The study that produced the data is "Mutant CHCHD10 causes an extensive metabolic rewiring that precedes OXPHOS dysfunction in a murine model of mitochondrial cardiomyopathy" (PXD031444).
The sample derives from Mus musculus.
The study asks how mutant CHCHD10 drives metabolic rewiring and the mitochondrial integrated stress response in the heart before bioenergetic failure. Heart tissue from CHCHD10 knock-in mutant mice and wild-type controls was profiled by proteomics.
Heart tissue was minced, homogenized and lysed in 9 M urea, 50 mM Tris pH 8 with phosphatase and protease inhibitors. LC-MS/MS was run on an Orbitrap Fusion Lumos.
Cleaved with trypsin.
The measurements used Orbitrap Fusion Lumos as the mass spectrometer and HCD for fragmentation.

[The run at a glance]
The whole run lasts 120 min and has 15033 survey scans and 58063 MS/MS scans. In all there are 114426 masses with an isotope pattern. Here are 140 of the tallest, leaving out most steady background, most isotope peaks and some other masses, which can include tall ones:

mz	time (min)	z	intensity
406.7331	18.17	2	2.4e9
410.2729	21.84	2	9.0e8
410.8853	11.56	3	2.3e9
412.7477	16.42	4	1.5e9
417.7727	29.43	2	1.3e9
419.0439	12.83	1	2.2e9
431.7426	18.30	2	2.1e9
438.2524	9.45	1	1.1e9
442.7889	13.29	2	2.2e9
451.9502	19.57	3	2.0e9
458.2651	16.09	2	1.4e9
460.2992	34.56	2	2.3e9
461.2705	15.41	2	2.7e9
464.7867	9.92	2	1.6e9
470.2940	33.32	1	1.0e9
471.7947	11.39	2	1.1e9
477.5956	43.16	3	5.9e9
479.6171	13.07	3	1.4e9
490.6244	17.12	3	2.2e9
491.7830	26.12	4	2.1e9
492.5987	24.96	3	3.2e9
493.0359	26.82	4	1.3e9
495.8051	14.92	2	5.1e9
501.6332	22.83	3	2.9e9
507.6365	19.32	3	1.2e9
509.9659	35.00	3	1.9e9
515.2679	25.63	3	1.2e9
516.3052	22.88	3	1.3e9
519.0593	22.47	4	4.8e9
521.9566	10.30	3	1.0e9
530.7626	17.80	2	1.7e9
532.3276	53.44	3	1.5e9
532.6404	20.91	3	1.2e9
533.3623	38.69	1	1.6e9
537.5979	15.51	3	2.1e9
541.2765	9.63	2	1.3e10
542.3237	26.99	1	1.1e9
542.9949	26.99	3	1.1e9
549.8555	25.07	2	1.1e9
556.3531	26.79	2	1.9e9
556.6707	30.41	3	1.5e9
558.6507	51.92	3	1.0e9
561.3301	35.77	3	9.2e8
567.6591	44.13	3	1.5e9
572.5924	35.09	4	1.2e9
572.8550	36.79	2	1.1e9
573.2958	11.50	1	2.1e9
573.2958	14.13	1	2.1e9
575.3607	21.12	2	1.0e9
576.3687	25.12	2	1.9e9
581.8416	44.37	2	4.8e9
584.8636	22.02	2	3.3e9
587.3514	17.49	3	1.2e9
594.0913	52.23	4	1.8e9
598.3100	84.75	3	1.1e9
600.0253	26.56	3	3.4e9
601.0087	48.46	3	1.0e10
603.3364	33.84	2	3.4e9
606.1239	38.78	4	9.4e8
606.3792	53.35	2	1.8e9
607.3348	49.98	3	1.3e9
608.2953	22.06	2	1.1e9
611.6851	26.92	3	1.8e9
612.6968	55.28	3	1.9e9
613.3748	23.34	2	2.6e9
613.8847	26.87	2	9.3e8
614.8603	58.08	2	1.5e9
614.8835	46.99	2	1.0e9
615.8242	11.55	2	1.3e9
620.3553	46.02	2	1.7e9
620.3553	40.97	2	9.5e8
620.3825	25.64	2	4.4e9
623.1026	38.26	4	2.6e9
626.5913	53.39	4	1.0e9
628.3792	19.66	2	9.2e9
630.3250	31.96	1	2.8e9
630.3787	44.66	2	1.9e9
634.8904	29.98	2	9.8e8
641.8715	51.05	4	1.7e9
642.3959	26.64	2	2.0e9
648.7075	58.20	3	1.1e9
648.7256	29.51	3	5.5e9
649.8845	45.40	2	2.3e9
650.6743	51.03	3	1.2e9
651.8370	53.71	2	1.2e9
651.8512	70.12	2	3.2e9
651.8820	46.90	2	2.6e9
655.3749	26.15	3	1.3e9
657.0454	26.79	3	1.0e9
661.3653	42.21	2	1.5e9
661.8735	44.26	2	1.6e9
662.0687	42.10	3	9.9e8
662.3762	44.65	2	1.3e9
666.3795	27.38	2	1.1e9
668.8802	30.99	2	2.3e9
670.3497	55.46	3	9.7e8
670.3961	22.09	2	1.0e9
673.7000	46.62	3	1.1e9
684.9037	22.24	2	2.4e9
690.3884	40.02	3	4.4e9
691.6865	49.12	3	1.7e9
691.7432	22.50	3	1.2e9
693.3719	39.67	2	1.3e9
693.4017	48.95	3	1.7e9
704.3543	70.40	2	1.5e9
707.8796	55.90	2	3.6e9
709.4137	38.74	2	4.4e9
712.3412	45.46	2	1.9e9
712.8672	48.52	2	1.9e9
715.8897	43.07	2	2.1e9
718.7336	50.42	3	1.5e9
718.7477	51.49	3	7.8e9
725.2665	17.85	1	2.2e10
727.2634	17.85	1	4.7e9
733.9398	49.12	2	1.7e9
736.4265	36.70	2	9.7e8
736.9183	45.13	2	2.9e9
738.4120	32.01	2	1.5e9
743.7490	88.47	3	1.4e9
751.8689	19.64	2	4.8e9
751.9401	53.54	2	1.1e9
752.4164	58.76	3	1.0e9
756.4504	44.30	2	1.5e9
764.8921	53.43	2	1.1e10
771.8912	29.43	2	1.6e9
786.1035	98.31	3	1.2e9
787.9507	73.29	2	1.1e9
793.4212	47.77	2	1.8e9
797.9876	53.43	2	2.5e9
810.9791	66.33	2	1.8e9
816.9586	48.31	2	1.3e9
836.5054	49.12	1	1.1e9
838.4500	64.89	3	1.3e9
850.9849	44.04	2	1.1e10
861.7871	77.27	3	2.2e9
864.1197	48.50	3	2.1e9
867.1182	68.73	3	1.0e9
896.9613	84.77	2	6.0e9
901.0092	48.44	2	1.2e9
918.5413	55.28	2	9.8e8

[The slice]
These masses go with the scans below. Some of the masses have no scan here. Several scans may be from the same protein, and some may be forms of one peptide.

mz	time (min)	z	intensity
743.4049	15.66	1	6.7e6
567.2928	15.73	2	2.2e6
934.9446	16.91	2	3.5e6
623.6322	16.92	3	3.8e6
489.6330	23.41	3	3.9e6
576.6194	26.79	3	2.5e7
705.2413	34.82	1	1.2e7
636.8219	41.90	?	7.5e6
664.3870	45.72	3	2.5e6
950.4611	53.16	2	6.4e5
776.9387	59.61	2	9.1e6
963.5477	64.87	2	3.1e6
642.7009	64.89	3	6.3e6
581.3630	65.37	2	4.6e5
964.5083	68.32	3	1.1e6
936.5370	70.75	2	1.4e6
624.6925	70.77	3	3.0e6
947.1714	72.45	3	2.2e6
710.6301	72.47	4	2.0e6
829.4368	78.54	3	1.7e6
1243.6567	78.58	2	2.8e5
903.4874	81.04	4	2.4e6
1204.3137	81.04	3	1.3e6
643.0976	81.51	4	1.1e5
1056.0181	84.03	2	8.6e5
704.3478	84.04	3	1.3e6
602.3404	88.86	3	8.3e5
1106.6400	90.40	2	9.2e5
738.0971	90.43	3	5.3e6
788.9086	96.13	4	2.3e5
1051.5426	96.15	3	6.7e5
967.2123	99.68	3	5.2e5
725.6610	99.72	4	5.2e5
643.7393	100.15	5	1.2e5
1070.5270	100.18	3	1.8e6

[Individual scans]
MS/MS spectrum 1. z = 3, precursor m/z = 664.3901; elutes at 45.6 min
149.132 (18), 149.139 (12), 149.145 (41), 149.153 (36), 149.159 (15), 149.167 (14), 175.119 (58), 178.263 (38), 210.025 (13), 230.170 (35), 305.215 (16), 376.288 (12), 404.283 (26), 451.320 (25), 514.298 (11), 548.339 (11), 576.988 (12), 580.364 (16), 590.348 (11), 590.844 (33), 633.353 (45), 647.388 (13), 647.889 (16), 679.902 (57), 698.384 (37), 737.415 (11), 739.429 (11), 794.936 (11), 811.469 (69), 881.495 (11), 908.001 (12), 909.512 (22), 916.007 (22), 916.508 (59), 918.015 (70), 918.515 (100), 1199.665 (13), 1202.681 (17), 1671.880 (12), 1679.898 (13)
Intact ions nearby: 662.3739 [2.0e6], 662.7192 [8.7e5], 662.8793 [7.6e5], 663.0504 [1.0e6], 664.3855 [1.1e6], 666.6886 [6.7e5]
Possible identities:
1) [+304.2071]-VNN[+0.9840]K[+304.2071]DLPSPIER: high
Identified fragments: 175.119 y1, 305.215 cleaved tag, 376.288 a1, 404.283 b1, 514.298 y4, 590.844 b5^2+, 633.353 b3, 647.388 b6^2+, 647.889 b6^2+ isotope, 679.902 y9^2+, 698.384 y6, 737.415 y10^2+, 739.429 b8^2+, 811.469 y7

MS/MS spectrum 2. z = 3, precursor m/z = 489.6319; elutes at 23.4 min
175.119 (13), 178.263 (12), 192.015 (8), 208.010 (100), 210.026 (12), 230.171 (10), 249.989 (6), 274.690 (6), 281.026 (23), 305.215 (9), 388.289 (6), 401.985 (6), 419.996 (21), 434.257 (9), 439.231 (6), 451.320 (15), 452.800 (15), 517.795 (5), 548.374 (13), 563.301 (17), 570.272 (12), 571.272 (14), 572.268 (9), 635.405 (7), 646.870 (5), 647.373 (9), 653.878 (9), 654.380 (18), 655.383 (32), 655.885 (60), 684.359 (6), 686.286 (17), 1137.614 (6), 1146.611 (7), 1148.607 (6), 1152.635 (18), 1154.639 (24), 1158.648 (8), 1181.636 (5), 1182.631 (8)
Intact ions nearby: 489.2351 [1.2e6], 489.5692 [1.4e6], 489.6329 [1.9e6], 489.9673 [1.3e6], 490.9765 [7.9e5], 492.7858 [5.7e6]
Possible identities:
1) [+304.2071]-EELRSPK[+304.2071]: high
Identified fragments: 274.690 y2^2+, 305.215 cleaved tag, 434.257 b1, 451.320 y1, 452.800 y5^2+, 548.374 y2, 563.301 b2, 635.405 y3

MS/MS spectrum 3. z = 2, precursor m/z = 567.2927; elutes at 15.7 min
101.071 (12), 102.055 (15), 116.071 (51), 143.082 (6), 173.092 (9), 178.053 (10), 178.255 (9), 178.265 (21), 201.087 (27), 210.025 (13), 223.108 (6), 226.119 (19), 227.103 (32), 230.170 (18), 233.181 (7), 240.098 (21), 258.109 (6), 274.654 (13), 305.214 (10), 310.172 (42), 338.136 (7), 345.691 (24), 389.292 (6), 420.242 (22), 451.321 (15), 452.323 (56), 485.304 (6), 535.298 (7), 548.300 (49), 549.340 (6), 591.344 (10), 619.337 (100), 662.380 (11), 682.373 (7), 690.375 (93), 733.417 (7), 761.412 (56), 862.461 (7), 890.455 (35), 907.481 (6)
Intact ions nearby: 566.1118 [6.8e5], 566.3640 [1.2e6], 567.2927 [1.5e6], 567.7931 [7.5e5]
Possible identities:
1) [+304.2071]-DQAAAEQP: very high
Identified fragments: 101.071 Imm-Q, 102.055 Imm-E, 116.071 y1, 143.082 int. AA, 173.092 int. AE-CO, 201.087 int. AE, 226.119 y2-H2O, 227.103 y2-NH3, 240.098 int. EQ-H2O, 258.109 int. EQ, 305.214 cleaved tag, 420.242 b1, 548.300 b2, 591.344 a3, 619.337 b3, 662.380 a4, 690.375 b4, 733.417 a5, 761.412 b5, 862.461 a6, 890.455 b6

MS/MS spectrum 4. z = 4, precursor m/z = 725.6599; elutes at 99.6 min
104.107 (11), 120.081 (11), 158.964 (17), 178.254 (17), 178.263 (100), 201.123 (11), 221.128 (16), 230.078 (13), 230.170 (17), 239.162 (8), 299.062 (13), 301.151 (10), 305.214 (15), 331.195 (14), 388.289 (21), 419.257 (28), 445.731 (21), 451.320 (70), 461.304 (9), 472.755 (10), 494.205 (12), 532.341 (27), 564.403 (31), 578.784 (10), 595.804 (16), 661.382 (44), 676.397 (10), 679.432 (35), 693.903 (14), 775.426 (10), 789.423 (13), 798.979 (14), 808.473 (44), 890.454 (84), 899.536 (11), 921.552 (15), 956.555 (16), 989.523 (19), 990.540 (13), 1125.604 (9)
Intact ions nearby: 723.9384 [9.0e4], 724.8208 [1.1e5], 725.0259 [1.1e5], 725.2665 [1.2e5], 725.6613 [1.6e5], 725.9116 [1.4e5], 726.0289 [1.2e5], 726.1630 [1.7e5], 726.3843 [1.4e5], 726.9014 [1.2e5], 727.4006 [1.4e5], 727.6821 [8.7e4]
Possible identities:
1) [+304.2071]-NLENDVNSLK[+304.2071]DQLEDLK[+304.2071]: very high
Identified fragments: 201.123 int. SL, 230.078 int. ND, 301.151 int. VNS, 305.214 cleaved tag, 419.257 b1, 451.320 y1, 532.341 b2, 564.403 y2, 661.382 b3, 676.397 int. K[+304.2071]DQ, 679.432 y3, 775.426 b4, 798.979 y8^2+, 808.473 y4, 890.454 b5, 921.552 y5, 989.523 b6

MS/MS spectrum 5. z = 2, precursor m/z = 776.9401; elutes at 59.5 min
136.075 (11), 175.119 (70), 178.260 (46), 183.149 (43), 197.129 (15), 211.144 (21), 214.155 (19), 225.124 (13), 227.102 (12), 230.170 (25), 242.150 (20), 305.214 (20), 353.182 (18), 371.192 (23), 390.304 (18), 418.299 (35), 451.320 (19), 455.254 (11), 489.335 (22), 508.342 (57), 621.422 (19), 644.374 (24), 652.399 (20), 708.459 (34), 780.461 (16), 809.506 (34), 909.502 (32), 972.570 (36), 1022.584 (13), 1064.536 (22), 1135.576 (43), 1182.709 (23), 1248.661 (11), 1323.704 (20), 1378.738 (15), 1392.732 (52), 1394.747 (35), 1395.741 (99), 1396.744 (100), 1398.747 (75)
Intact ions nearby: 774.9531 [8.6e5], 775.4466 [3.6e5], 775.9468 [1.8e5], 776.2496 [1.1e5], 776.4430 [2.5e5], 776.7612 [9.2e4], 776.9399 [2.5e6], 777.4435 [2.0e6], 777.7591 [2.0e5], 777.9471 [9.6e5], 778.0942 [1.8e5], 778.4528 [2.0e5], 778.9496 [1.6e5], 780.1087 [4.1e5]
Possible identities:
1) [+304.2071]-LAYQELQIDR: very high
Identified fragments: 136.075 Imm-Y, 175.119 y1, 305.214 cleaved tag, 353.182 int. QEL-H2O, 371.192 int. QEL, 390.304 a1, 418.299 b1, 489.335 b2, 644.374 y5, 652.399 b3, 780.461 b4, 909.502 b5, 1022.584 b6, 1064.536 y8, 1135.576 y9

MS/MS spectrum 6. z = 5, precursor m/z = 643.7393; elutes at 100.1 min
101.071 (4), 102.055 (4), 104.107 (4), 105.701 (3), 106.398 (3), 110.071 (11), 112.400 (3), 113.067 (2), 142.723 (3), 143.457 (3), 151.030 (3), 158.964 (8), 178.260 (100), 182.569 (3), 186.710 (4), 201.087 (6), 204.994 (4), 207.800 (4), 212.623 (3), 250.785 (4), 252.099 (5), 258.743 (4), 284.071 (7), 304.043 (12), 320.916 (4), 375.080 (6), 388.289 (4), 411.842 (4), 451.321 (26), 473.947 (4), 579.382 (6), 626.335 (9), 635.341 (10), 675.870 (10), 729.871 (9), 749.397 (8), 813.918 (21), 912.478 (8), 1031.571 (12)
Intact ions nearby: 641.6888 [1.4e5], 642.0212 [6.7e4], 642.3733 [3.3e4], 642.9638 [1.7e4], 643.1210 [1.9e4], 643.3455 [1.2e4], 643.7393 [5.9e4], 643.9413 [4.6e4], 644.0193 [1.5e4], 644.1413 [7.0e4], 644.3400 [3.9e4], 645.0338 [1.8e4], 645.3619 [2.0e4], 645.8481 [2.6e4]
Possible identities:
1) [+304.2071]-ELENLQHTVEELQAQVHSMDGAK[+304.2071]: high
Identified fragments: 101.071 Imm-Q, 102.055 Imm-E, 110.071 Imm-H, 451.321 y1, 579.382 y3, 626.335 b8-H2O^2+, 635.341 b8^2+, 675.870 b9-H2O^2+, 729.871 y11-NH3^2+, 749.397 b10^2+, 813.918 b11^2+, 912.478 y6, 1031.571 b6

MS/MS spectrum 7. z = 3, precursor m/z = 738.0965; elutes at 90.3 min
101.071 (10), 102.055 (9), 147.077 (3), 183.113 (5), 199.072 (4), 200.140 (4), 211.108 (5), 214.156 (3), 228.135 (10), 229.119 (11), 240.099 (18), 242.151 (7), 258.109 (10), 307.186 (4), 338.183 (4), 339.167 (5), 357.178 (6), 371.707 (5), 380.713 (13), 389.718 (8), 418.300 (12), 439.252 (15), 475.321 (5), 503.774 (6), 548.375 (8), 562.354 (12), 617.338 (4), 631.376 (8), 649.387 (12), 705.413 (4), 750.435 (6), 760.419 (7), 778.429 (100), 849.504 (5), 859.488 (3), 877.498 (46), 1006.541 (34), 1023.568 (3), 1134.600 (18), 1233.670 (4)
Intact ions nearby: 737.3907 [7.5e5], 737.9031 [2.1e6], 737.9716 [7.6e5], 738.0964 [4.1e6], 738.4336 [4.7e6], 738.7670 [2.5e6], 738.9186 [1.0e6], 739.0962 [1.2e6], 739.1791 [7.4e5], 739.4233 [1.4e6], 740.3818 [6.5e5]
Possible identities:
1) [+304.2071]-TEAVFSEEALIGIPK[+304.2071]: low
2) [+304.2071]-PQSASPAK[+304.2071]EEQK[+304.2071]: very low
Another sequence also explains some of the peaks.
Identified fragments for the leading candidate: 102.055 Imm-E, 548.375 y2, 705.413 b4

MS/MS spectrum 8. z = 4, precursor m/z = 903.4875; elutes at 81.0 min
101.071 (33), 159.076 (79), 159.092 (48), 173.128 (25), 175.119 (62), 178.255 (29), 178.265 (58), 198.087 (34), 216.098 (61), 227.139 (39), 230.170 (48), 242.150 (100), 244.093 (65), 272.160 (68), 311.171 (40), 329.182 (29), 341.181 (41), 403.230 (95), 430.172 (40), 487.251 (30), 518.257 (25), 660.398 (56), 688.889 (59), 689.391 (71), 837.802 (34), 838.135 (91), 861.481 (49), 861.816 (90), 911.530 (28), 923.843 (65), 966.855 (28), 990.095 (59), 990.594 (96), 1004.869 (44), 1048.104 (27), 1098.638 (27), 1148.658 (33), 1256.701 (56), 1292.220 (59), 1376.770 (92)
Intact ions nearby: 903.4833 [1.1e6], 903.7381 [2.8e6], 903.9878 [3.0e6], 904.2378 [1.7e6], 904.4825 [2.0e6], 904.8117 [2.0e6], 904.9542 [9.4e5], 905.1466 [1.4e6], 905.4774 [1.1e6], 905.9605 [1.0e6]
Possible identities:
1) SALQSINEWASQTTDGK[+304.2071]LPEVTK[+304.2071]DVER: high
Identified fragments: 101.071 Imm-Q, 159.076 b2, 159.092 Imm-W, 175.119 y1, 272.160 b3, 311.171 int. LQS-H2O, 329.182 int. LQS, 403.230 y3, 430.172 int. NEW, 487.251 b5, 518.257 y4, 660.398 y12^3+, 688.889 y9^2+, 689.391 y9^2+ isotope, 837.802 y17^3+, 838.135 y17^3+ isotope, 861.481 y18^3+, 861.816 y18^3+ isotope, 990.095 y12^2+, 990.594 y12^2+ isotope, 1148.658 y15^2+, 1376.770 y9

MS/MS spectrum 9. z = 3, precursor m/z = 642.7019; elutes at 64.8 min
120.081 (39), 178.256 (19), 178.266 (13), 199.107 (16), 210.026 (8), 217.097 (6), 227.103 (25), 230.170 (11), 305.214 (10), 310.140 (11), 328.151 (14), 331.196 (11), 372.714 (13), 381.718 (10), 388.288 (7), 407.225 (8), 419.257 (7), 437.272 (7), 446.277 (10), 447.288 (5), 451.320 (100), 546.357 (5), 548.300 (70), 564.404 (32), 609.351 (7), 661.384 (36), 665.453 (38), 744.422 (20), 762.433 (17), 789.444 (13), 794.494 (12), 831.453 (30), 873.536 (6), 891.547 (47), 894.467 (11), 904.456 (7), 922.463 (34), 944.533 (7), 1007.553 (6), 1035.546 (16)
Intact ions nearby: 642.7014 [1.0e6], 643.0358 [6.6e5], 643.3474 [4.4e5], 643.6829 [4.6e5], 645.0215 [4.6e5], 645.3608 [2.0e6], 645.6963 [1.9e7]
Possible identities:
1) [+304.2071]-NEITC[+57.0215]LPETIK[+304.2071]: very high
Identified fragments: 199.107 int. PE-CO, 227.103 int. PE, 305.214 cleaved tag, 310.140 int. PET-H2O, 328.151 int. PET, 419.257 b1, 437.272 y5-H2O^2+, 446.277 y5^2+, 451.320 y1, 548.300 b2, 564.404 y2, 661.384 b3, 665.453 y3, 744.422 b4-H2O, 762.433 b4, 794.494 y4, 873.536 y5-H2O, 891.547 y5, 894.467 a5, 904.456 b5-H2O, 922.463 b5, 1007.553 a6, 1035.546 b6

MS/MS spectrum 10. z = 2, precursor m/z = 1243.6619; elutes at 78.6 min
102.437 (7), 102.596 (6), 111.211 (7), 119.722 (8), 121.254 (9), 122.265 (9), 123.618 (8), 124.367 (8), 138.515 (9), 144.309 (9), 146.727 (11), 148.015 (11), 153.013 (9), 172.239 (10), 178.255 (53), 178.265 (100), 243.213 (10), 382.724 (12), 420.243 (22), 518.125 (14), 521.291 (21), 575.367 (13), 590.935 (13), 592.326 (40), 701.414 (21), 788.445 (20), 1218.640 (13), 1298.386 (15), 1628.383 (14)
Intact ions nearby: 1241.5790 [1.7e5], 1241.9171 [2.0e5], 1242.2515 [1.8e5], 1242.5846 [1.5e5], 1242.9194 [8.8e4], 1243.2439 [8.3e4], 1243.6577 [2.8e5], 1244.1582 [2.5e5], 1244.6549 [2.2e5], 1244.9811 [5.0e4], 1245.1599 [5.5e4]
Possible identities:
1) [+304.2071]-DTAPVLDSDGSYFIYSK[+304.2071]: high
Identified fragments: 420.243 b1, 521.291 b2, 592.326 b3, 701.414 y3, 788.445 b5, 1218.640 b9

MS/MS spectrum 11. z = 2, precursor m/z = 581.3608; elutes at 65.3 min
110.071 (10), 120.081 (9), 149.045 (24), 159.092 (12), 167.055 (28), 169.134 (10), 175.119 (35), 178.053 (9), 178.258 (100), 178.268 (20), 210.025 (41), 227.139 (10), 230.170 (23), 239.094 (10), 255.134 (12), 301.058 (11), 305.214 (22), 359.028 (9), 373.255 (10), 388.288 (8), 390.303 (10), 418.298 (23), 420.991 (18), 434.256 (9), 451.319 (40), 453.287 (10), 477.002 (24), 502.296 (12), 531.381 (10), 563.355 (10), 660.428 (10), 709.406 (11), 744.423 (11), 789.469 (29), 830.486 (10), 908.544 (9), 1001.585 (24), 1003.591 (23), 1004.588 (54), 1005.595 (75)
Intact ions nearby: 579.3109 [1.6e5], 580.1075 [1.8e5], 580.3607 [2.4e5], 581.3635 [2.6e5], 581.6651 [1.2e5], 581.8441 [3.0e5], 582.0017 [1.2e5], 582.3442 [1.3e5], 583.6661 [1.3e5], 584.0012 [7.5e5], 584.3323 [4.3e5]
Possible identities:
1) [+304.2071]-ILEEVVR: high
Identified fragments: 175.119 y1, 305.214 cleaved tag, 373.255 y3, 390.303 a1, 418.298 b1, 502.296 y4, 531.381 b2, 660.428 b3, 744.423 y6, 789.469 b4

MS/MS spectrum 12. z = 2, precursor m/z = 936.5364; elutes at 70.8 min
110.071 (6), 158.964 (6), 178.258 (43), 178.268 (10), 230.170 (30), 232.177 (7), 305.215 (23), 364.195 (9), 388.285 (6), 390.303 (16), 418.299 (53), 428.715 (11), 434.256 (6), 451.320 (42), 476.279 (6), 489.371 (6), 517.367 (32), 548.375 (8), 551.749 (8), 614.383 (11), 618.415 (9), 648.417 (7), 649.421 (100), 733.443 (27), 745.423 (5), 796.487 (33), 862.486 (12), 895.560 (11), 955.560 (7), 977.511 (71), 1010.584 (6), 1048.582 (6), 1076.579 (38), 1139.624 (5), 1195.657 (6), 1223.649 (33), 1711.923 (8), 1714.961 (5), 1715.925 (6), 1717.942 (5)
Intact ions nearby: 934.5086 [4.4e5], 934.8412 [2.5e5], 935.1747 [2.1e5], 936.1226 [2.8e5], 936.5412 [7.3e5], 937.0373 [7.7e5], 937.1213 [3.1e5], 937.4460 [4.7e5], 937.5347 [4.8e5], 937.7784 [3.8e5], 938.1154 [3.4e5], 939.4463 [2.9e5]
Possible identities:
1) [+304.2071]-LVTDEDVFPTK[+304.2071]: very high
Identified fragments: 305.215 cleaved tag, 390.303 a1, 418.299 b1, 451.320 y1, 489.371 a2, 517.367 b2, 618.415 b3, 649.421 y3, 733.443 b4, 796.487 y4, 862.486 b5, 895.560 y5, 977.511 b6, 1010.584 y6, 1048.582 a7, 1076.579 b7, 1139.624 y7, 1195.657 a8, 1223.649 b8

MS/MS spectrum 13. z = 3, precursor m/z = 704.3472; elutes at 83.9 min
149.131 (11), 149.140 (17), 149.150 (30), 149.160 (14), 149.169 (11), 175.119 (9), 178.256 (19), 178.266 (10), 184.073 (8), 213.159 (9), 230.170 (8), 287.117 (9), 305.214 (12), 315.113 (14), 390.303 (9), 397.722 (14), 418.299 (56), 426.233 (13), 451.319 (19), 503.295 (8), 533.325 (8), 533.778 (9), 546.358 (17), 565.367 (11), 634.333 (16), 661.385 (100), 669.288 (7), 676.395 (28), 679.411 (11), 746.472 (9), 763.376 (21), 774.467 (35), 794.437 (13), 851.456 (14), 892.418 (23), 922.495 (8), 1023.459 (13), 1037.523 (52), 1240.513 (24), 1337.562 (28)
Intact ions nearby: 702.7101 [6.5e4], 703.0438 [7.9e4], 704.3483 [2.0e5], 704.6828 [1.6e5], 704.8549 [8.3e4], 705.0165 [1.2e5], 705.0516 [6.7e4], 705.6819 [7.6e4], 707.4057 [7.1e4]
Possible identities:
1) [+304.2071]-LQDIPGC[+57.0215]MEEMTNLR: very high
Identified fragments: 175.119 y1, 305.214 cleaved tag, 315.113 int. PGC[+57.0215], 390.303 a1, 418.299 b1, 503.295 y4, 546.358 b2, 634.333 y5, 661.385 b3, 669.288 y11^2+, 746.472 a4, 763.376 y6, 774.467 b4, 892.418 y7, 1023.459 y8, 1240.513 y10, 1337.562 y11

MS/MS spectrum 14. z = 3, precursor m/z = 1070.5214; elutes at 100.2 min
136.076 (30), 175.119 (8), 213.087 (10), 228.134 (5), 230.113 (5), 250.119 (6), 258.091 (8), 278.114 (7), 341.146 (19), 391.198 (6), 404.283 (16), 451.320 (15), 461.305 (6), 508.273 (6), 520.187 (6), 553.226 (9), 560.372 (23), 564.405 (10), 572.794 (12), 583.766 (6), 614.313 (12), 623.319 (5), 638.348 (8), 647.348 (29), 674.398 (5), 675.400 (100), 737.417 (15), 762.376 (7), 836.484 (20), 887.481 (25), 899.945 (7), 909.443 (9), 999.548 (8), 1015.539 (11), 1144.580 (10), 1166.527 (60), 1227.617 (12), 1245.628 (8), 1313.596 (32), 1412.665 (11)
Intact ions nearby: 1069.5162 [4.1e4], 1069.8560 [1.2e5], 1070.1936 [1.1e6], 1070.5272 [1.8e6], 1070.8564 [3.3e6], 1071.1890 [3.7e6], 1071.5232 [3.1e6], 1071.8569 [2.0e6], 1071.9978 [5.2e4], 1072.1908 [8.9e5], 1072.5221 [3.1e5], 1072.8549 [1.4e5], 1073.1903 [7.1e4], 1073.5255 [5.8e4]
Possible identities: no peptide assigned
Seems to contain ions of: [+304.2071]-VGVDPDQETYINYVFPC[+57.0215]FDSAQSVR (3+, m/z 1070.85): 175.119 y1, 461.305 b2, 560.372 b3, 647.348 y6, 675.400 b4, 762.376 y7, 887.481 b6, 909.443 y8, 1015.539 b7, 1144.580 b8, 1166.527 y10, 1245.628 b9, 1313.596 y11, 1412.665 y12

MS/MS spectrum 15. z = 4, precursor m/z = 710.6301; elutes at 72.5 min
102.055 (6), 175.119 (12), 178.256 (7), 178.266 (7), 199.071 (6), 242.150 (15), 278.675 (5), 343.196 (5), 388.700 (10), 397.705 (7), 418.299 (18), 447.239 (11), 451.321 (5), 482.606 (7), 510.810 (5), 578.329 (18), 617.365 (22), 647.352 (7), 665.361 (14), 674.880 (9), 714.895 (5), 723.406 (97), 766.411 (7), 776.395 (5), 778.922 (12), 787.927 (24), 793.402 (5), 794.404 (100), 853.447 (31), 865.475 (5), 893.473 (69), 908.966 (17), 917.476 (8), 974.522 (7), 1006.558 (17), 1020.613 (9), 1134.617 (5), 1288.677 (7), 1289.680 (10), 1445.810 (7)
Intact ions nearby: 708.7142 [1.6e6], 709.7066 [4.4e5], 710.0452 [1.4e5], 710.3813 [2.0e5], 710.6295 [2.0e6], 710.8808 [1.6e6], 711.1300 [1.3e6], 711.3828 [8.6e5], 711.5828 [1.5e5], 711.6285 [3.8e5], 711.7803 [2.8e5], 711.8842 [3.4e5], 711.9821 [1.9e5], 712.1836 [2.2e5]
Possible identities:
1) [+304.2071]-IC[+57.0215]SEVLQMEPDNVNALK[+304.2071]DR: very high
Identified fragments: 102.055 Imm-E, 175.119 y1, 242.150 int. LQ, 418.299 b1, 482.606 y10^3+, 510.810 y6^2+, 578.329 b2, 617.365 y8^2+, 647.352 b3-H2O, 665.361 b3, 674.880 y9^2+, 714.895 y10-NH3^2+, 723.406 y10^2+, 766.411 a4, 776.395 b4-H2O, 778.922 y11-H2O^2+, 787.927 y11^2+, 794.404 b4, 853.447 y12^2+, 865.475 a5, 893.473 b5, 908.966 y13-NH3^2+, 917.476 y13^2+, 1006.558 b6, 1020.613 y6, 1134.617 b7, 1445.810 y10

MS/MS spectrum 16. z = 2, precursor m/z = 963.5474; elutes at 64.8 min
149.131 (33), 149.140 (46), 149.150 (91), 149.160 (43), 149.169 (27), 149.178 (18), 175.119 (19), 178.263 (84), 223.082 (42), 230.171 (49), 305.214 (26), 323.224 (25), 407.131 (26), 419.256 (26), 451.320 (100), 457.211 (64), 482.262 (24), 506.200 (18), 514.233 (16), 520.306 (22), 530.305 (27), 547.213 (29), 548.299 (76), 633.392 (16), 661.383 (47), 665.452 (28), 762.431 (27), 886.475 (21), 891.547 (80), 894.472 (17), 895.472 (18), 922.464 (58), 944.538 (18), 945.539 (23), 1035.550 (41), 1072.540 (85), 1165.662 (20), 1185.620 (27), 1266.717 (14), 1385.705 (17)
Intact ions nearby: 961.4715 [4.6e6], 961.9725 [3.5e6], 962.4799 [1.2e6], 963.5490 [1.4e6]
The same neutral mass as scan 9, in a different charge state and at about the same time. The peaks in common include scan 9's b2, b3, b4, b5, b6, y1, y3 and y5.
Possible identities:
1) [+304.2071]-NEITC[+57.0215]LPETIK[+304.2071]: very high
Identified fragments: 305.214 cleaved tag, 419.256 b1, 451.320 y1, 520.306 a2, 548.299 b2, 633.392 a3, 661.383 b3, 665.452 y3, 762.431 b4, 891.547 y5, 894.472 a5, 895.472 a5 isotope, 922.464 b5, 1035.550 b6

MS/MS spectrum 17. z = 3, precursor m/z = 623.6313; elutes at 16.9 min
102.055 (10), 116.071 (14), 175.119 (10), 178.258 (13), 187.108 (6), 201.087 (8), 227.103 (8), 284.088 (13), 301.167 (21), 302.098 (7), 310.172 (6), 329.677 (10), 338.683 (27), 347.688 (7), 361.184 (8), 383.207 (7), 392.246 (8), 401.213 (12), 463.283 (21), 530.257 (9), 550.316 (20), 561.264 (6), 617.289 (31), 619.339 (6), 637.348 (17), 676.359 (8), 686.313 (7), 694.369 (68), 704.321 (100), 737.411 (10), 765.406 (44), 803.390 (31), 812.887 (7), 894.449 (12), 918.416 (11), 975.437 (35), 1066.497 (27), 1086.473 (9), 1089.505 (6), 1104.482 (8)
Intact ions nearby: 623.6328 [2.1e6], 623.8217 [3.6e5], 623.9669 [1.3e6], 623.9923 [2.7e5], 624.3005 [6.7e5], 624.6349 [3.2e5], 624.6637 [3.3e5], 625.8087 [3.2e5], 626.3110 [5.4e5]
Possible identities:
1) [+304.2071]-SASSGAEGDVSSEREP: very high
Identified fragments: 102.055 Imm-E, 116.071 y1, 187.108 int. VS, 201.087 int. AE, 227.103 y2-H2O, 284.088 int. EGD-H2O, 302.098 int. EGD, 383.207 y3-H2O, 392.246 b1, 401.213 y3, 463.283 b2, 530.257 y4, 550.316 b3, 617.289 y5, 619.339 b4-H2O, 637.348 b4, 676.359 b5-H2O, 686.313 y6-H2O, 694.369 b5, 704.321 y6, 737.411 a6, 765.406 b6, 803.390 y7, 812.887 b14^2+, 894.449 b7, 918.416 y8, 975.437 y9, 1066.497 b9, 1086.473 y10-H2O, 1104.482 y10

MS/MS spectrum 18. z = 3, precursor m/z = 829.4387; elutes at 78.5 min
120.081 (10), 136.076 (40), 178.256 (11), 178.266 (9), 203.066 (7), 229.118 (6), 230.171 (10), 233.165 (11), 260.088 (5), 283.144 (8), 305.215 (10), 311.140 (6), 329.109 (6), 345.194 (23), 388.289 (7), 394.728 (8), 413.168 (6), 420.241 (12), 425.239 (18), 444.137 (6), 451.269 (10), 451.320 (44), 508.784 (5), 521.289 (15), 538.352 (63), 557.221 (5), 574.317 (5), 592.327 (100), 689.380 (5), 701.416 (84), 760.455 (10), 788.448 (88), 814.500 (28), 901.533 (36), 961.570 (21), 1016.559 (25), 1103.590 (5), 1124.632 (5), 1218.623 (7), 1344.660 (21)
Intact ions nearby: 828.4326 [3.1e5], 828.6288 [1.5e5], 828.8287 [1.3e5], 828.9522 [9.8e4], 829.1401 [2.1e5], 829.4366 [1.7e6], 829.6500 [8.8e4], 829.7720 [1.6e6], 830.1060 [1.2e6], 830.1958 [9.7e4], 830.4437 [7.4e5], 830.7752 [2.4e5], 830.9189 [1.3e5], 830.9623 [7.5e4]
The same neutral mass as scan 10, in a different charge state and at about the same time. Recurring here: that scan's b1, b2, b3, b5, b9 and y3.
Possible identities:
1) [+304.2071]-DTAPVLDSDGSYFIYSK[+304.2071]: very high
Identified fragments: 120.081 Imm-F, 136.076 Imm-Y, 203.066 int. DS, 229.118 int. LD, 260.088 int. SDG, 283.144 int. YF-CO, 305.215 cleaved tag, 311.140 int. YF, 420.241 b1, 425.239 int. PVLD, 451.320 y1, 521.289 b2, 538.352 y2, 574.317 b3-H2O, 592.327 b3, 689.380 b4, 701.416 y3, 760.455 a5, 788.448 b5, 814.500 y4, 901.533 b6, 961.570 y5, 1016.559 b7, 1103.590 b8, 1124.632 y6, 1218.623 b9, 1344.660 b11-H2O

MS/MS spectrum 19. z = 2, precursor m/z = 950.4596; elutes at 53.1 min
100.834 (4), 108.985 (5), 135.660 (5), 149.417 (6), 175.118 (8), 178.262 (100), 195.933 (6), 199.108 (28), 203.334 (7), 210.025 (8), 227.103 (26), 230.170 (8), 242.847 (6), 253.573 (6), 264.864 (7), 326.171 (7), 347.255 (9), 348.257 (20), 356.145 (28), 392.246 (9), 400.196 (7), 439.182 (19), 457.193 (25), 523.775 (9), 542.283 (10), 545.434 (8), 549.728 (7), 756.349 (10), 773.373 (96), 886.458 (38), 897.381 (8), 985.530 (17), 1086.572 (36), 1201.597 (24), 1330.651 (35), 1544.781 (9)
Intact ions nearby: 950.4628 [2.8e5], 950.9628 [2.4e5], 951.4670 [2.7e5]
Possible identities:
1) PEETLEDTVLPMQNQR: very high
Identified fragments: 175.118 y1, 199.108 a2, 227.103 b2, 356.145 b3, 400.196 y3-NH3, 439.182 b4-H2O, 457.193 b4, 756.349 y6-NH3, 773.373 y6, 886.458 y7, 897.381 b8-H2O, 985.530 y8, 1086.572 y9, 1201.597 y10, 1330.651 y11, 1544.781 y13

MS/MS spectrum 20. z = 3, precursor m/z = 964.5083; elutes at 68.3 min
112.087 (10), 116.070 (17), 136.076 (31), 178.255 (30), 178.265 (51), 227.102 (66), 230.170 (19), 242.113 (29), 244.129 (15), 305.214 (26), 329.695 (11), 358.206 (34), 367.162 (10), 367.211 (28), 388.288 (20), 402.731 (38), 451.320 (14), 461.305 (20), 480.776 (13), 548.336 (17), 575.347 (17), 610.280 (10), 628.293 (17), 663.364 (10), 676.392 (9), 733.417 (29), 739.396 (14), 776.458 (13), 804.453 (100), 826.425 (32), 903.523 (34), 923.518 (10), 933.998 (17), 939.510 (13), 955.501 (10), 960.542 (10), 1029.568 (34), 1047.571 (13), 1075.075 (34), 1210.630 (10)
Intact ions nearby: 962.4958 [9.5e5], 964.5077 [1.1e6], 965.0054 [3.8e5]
Possible identities:
1) [+304.2071]-NLSGGYLHIYESQLC[+57.0215]C[+57.0215]QLK[+304.2071]: low
Identified fragments: 136.076 Imm-Y, 305.214 cleaved tag, 451.320 y1, 676.392 b4, 733.417 b5

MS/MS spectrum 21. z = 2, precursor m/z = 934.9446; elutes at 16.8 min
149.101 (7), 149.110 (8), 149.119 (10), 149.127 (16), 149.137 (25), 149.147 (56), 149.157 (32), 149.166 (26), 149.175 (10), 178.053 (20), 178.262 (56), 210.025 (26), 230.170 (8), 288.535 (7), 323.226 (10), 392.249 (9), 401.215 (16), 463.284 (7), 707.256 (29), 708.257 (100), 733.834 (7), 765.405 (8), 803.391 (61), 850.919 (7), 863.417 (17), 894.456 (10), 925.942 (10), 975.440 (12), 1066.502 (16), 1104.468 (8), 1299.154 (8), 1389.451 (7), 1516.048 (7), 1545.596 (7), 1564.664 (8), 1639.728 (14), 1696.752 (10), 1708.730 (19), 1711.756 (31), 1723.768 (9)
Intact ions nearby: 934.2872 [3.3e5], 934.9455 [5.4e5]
Same neutral mass as scan 17, at another charge and at about the same time. Recurring here: that scan's b2, b6, b7, b9, y3, y7, y9 and y10.
Possible identities:
1) [+304.2071]-SASSGAEGDVSSEREP: high
Identified fragments: 392.249 b1, 401.215 y3, 463.284 b2, 765.405 b6, 803.391 y7, 894.456 b7, 925.942 prec-H2O^2+, 975.440 y9, 1066.502 b9, 1104.468 y10

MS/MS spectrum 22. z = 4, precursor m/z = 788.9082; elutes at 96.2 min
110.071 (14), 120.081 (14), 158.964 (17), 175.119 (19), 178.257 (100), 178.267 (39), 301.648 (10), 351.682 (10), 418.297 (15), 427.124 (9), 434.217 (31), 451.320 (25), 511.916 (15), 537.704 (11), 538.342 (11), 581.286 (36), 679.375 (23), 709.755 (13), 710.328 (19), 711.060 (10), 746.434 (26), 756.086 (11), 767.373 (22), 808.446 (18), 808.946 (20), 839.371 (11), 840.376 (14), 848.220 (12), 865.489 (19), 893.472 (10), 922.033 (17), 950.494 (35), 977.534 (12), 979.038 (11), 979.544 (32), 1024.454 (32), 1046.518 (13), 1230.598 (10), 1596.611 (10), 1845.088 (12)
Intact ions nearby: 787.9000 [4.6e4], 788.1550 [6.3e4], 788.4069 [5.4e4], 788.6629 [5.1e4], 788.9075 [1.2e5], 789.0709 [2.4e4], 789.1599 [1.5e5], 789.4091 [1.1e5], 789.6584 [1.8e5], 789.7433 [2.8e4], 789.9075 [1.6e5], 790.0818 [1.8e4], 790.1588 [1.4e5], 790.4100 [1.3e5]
Possible identities:
1) [+304.2071]-IC[+57.0215]TVDGIPARLDILDTAGQEEFGAMR: high
Identified fragments: 120.081 Imm-F, 175.119 y1, 418.297 b1, 434.217 y4, 581.286 y5, 679.375 b3, 710.328 y6, 808.446 b12^2+, 808.946 b12^2+ isotope, 839.371 y7, 893.472 b5, 950.494 b6, 979.038 b15^2+, 1024.454 y9

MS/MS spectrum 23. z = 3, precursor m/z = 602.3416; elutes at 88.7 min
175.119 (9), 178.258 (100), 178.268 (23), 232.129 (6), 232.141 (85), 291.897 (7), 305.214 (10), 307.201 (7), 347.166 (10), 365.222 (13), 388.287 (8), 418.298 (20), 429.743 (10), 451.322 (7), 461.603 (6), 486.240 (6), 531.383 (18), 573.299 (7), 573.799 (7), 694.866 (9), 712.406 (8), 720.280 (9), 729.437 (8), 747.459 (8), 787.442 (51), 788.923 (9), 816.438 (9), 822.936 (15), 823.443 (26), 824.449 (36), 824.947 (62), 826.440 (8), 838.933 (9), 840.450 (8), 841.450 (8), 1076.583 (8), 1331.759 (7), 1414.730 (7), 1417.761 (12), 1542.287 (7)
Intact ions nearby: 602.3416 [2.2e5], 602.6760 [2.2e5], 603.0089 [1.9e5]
Possible identities:
1) [+304.2071]-LIESAEELIRDGR: very high
Identified fragments: 175.119 y1, 232.141 y2, 305.214 cleaved tag, 347.166 y3, 365.222 y6^2+, 418.298 b1, 429.743 y7^2+, 486.240 y4-NH3, 531.383 b2, 573.299 y10^2+, 573.799 y10^2+ isotope, 712.406 y6-NH3, 729.437 y6, 747.459 b4, 787.442 b11^2+, 841.450 y7-NH3, 1076.583 b7

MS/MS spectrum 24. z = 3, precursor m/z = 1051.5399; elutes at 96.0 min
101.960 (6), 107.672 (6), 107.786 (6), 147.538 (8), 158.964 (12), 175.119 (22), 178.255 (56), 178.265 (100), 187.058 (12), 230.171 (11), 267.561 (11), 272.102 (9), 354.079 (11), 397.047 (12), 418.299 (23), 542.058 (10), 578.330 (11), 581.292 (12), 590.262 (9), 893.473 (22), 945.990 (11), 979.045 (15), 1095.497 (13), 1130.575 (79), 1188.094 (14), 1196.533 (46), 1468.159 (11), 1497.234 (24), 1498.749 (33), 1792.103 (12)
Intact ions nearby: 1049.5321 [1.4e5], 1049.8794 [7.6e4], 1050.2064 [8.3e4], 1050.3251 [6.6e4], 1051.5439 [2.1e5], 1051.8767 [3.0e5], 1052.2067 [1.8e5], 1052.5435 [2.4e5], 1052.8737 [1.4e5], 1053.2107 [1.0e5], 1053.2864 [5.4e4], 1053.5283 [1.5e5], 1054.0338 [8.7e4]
The same neutral mass as scan 22, at another charge and at about the same time. Recurring here: scan 22's b1, b5, b15^2+, y1 and y5.
Possible identities:
1) [+304.2071]-IC[+57.0215]TVDGIPARLDILDTAGQEEFGAMR: high
Identified fragments: 175.119 y1, 418.299 b1, 578.330 b2, 581.292 y5, 590.262 y11-NH3^2+, 893.473 b5, 979.045 b15^2+, 1095.497 y10, 1130.575 y21^2+, 1188.094 y22^2+, 1196.533 y11

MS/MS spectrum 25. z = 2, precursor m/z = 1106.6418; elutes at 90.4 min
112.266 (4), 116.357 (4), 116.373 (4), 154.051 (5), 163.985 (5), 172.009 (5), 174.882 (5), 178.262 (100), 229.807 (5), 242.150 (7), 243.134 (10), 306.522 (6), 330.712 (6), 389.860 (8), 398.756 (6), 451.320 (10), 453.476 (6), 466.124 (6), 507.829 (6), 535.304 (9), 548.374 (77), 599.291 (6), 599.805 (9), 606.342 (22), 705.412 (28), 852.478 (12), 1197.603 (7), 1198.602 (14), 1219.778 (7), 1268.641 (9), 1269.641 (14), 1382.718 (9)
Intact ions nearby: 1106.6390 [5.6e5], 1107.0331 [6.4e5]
Possible identities:
1) [+304.2071]-TEAVFSEEALIGIPK[+304.2071]: very high
Identified fragments: 451.320 y1, 535.304 b2, 548.374 y2, 606.342 b3, 705.412 b4, 852.478 b5, 1197.603 b8, 1268.641 b9

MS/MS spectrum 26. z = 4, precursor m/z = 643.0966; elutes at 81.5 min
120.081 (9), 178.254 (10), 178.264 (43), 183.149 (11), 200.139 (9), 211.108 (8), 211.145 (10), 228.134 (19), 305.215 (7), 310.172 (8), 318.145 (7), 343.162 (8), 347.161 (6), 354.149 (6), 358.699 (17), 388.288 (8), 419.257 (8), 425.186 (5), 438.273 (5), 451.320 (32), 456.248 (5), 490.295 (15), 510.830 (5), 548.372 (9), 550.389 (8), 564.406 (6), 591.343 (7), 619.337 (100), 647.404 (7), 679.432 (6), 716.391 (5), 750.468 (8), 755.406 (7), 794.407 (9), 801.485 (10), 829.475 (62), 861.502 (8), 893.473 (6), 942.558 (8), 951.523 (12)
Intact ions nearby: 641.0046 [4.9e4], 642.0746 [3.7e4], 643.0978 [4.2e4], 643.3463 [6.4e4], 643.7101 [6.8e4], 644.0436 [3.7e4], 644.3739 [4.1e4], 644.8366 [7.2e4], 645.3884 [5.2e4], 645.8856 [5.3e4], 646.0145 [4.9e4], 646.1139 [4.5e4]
Compared with scan 15, the neutral mass is about 270.13 Da lighter. The peaks in common include scan 15's b4 and b5. Shifted by that mass: that scan's y6 to 750.468 (y4 here).
Possible identities:
1) [+304.2071]-IC[+57.0215]SEVLQMEPDNVN[+0.9840]ALK[+304.2071]: low
2) [+304.2071]-IC[+57.0215]SEVLQMEPDNVNALK[+304.2071] with an M+1 precursor: very low
3) [+304.2071]-NADMQEELIASLEEQLK[+304.2071]: very low
Identified fragments for the leading candidate: 305.215 cleaved tag, 451.320 y1, 564.406 y2, 750.468 y4, 794.407 b4, 893.473 b5

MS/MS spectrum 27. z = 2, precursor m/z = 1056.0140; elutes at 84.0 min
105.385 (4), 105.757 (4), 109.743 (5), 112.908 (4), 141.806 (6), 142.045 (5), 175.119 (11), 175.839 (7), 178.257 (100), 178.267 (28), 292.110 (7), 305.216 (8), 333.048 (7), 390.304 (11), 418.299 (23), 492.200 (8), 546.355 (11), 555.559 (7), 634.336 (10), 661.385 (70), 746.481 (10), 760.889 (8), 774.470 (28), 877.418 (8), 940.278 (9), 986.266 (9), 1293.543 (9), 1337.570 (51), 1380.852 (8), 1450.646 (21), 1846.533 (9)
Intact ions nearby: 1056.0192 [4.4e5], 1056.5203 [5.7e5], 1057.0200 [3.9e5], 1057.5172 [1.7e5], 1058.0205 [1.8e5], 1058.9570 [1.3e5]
The same neutral mass as scan 13, at another charge and at about the same time. The peaks in common include scan 13's b1, b2, b3, b4, y1, y5 and y11.
Possible identities:
1) [+304.2071]-LQDIPGC[+57.0215]MEEMTNLR: high
Identified fragments: 175.119 y1, 305.216 cleaved tag, 390.304 a1, 418.299 b1, 546.355 b2, 634.336 y5, 661.385 b3, 774.470 b4, 1337.570 y11, 1450.646 y12

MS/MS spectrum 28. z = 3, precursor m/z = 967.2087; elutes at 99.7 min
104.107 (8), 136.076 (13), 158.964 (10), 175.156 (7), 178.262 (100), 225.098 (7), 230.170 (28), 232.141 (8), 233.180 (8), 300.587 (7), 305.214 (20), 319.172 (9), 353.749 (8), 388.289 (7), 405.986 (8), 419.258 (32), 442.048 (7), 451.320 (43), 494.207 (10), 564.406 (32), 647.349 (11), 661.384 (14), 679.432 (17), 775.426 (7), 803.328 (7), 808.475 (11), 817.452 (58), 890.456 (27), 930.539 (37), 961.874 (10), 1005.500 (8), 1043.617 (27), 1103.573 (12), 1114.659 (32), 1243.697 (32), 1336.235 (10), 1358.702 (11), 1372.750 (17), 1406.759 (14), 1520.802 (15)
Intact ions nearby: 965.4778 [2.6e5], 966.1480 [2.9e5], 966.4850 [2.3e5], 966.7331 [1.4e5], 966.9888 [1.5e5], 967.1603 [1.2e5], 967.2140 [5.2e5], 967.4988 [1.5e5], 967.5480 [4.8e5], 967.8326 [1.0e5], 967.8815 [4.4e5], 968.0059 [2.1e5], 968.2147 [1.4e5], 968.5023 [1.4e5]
Same neutral mass as scan 4, at another charge and at about the same time. The peaks in common include that scan's b1, b3, b4, b5, y1, y2, y3 and y4.
Possible identities:
1) [+304.2071]-NLENDVNSLK[+304.2071]DQLEDLK[+304.2071]: very high
Identified fragments: 305.214 cleaved tag, 419.258 b1, 451.320 y1, 564.406 y2, 661.384 b3, 679.432 y3, 775.426 b4, 808.475 y4, 890.456 b5, 1103.573 b7

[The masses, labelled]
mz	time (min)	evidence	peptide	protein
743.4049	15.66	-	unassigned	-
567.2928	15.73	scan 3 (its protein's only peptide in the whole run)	[+304.2071]-DQAAAEQP	Cog2 (rests on one peptide)
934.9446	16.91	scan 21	[+304.2071]-SASSGAEGDVSSEREP	Dtd1
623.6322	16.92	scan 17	[+304.2071]-SASSGAEGDVSSEREP	Dtd1
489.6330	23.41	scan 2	[+304.2071]-EELRSPK[+304.2071]	Serpinh1
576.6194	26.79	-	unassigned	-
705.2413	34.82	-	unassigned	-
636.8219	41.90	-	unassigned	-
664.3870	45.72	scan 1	[+304.2071]-VNN[+0.9840]K[+304.2071]DLPSPIER	Ighg
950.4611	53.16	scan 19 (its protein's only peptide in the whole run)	PEETLEDTVLPMQNQR	Lsmem2 (rests on one peptide)
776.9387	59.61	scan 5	[+304.2071]-LAYQELQIDR	Arfgap2
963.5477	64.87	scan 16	[+304.2071]-NEITC[+57.0215]LPETIK[+304.2071]	Lrrc39
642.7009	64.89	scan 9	[+304.2071]-NEITC[+57.0215]LPETIK[+304.2071]	Lrrc39
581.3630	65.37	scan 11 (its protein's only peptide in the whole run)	[+304.2071]-ILEEVVR	Evl (or a close relative) (rests on one peptide)
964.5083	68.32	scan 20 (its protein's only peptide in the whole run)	[+304.2071]-NLSGGYLHIYESQLC[+57.0215]C[+57.0215]QLK[+304.2071] (uncertain)	Icos, if the peptide is right (rests on one peptide)
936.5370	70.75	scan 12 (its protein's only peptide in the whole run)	[+304.2071]-LVTDEDVFPTK[+304.2071]	Mob2 (rests on one peptide)
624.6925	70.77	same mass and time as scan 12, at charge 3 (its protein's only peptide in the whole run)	[+304.2071]-LVTDEDVFPTK[+304.2071]	Mob2 (rests on one peptide)
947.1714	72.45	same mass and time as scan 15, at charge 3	[+304.2071]-IC[+57.0215]SEVLQMEPDNVNALK[+304.2071]DR	Dnajc3
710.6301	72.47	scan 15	[+304.2071]-IC[+57.0215]SEVLQMEPDNVNALK[+304.2071]DR	Dnajc3
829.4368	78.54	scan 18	[+304.2071]-DTAPVLDSDGSYFIYSK[+304.2071]	Ighg
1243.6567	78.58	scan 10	[+304.2071]-DTAPVLDSDGSYFIYSK[+304.2071]	Ighg
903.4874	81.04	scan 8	SALQSINEWASQTTDGK[+304.2071]LPEVTK[+304.2071]DVER	Serpinh1
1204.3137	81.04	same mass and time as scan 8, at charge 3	SALQSINEWASQTTDGK[+304.2071]LPEVTK[+304.2071]DVER	Serpinh1
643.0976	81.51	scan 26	[+304.2071]-IC[+57.0215]SEVLQMEPDNVN[+0.9840]ALK[+304.2071] (uncertain)	Dnajc3, if the peptide is right
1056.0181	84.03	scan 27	[+304.2071]-LQDIPGC[+57.0215]MEEMTNLR	Lrrc39
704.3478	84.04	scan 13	[+304.2071]-LQDIPGC[+57.0215]MEEMTNLR	Lrrc39
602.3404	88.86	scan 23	[+304.2071]-LIESAEELIRDGR	Dnajc3
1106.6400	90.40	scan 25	[+304.2071]-TEAVFSEEALIGIPK[+304.2071]	Mecr
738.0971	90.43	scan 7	[+304.2071]-TEAVFSEEALIGIPK[+304.2071] (uncertain)	Mecr, if the peptide is right
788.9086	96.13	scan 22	[+304.2071]-IC[+57.0215]TVDGIPARLDILDTAGQEEFGAMR	Rras
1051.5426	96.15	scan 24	[+304.2071]-IC[+57.0215]TVDGIPARLDILDTAGQEEFGAMR	Rras
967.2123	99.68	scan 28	[+304.2071]-NLENDVNSLK[+304.2071]DQLEDLK[+304.2071]	Rock2
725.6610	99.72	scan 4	[+304.2071]-NLENDVNSLK[+304.2071]DQLEDLK[+304.2071]	Rock2
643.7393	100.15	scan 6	[+304.2071]-ELENLQHTVEELQAQVHSMDGAK[+304.2071]	Gripap1
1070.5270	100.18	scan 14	unassigned	-

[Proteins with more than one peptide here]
- Scans 1, 10 and 18: 2 peptides of Ighg protein (Ighg, Q8R3H6). These scans cover residues 350-361 and 420-436 of its 474 residues.
- Scans 2 and 8: 2 peptides of Serpin H1 (Serpinh1, P19324). These scans cover residues 167-193 and 373-379 of its 417 residues.
- Scans 9, 13, 16 and 27: 2 peptides of Leucine-rich repeat-containing protein 39 (Lrrc39, Q8BGI7). These scans cover residues 232-242 and 257-271 of its 337 residues.
- Scans 15 and 23: 2 peptides of DnaJ homolog subfamily C member 3 (Dnajc3, Q91YW3). These scans cover residues 271-283 and 328-346 of its 504 residues. Scan 26 may belong here too.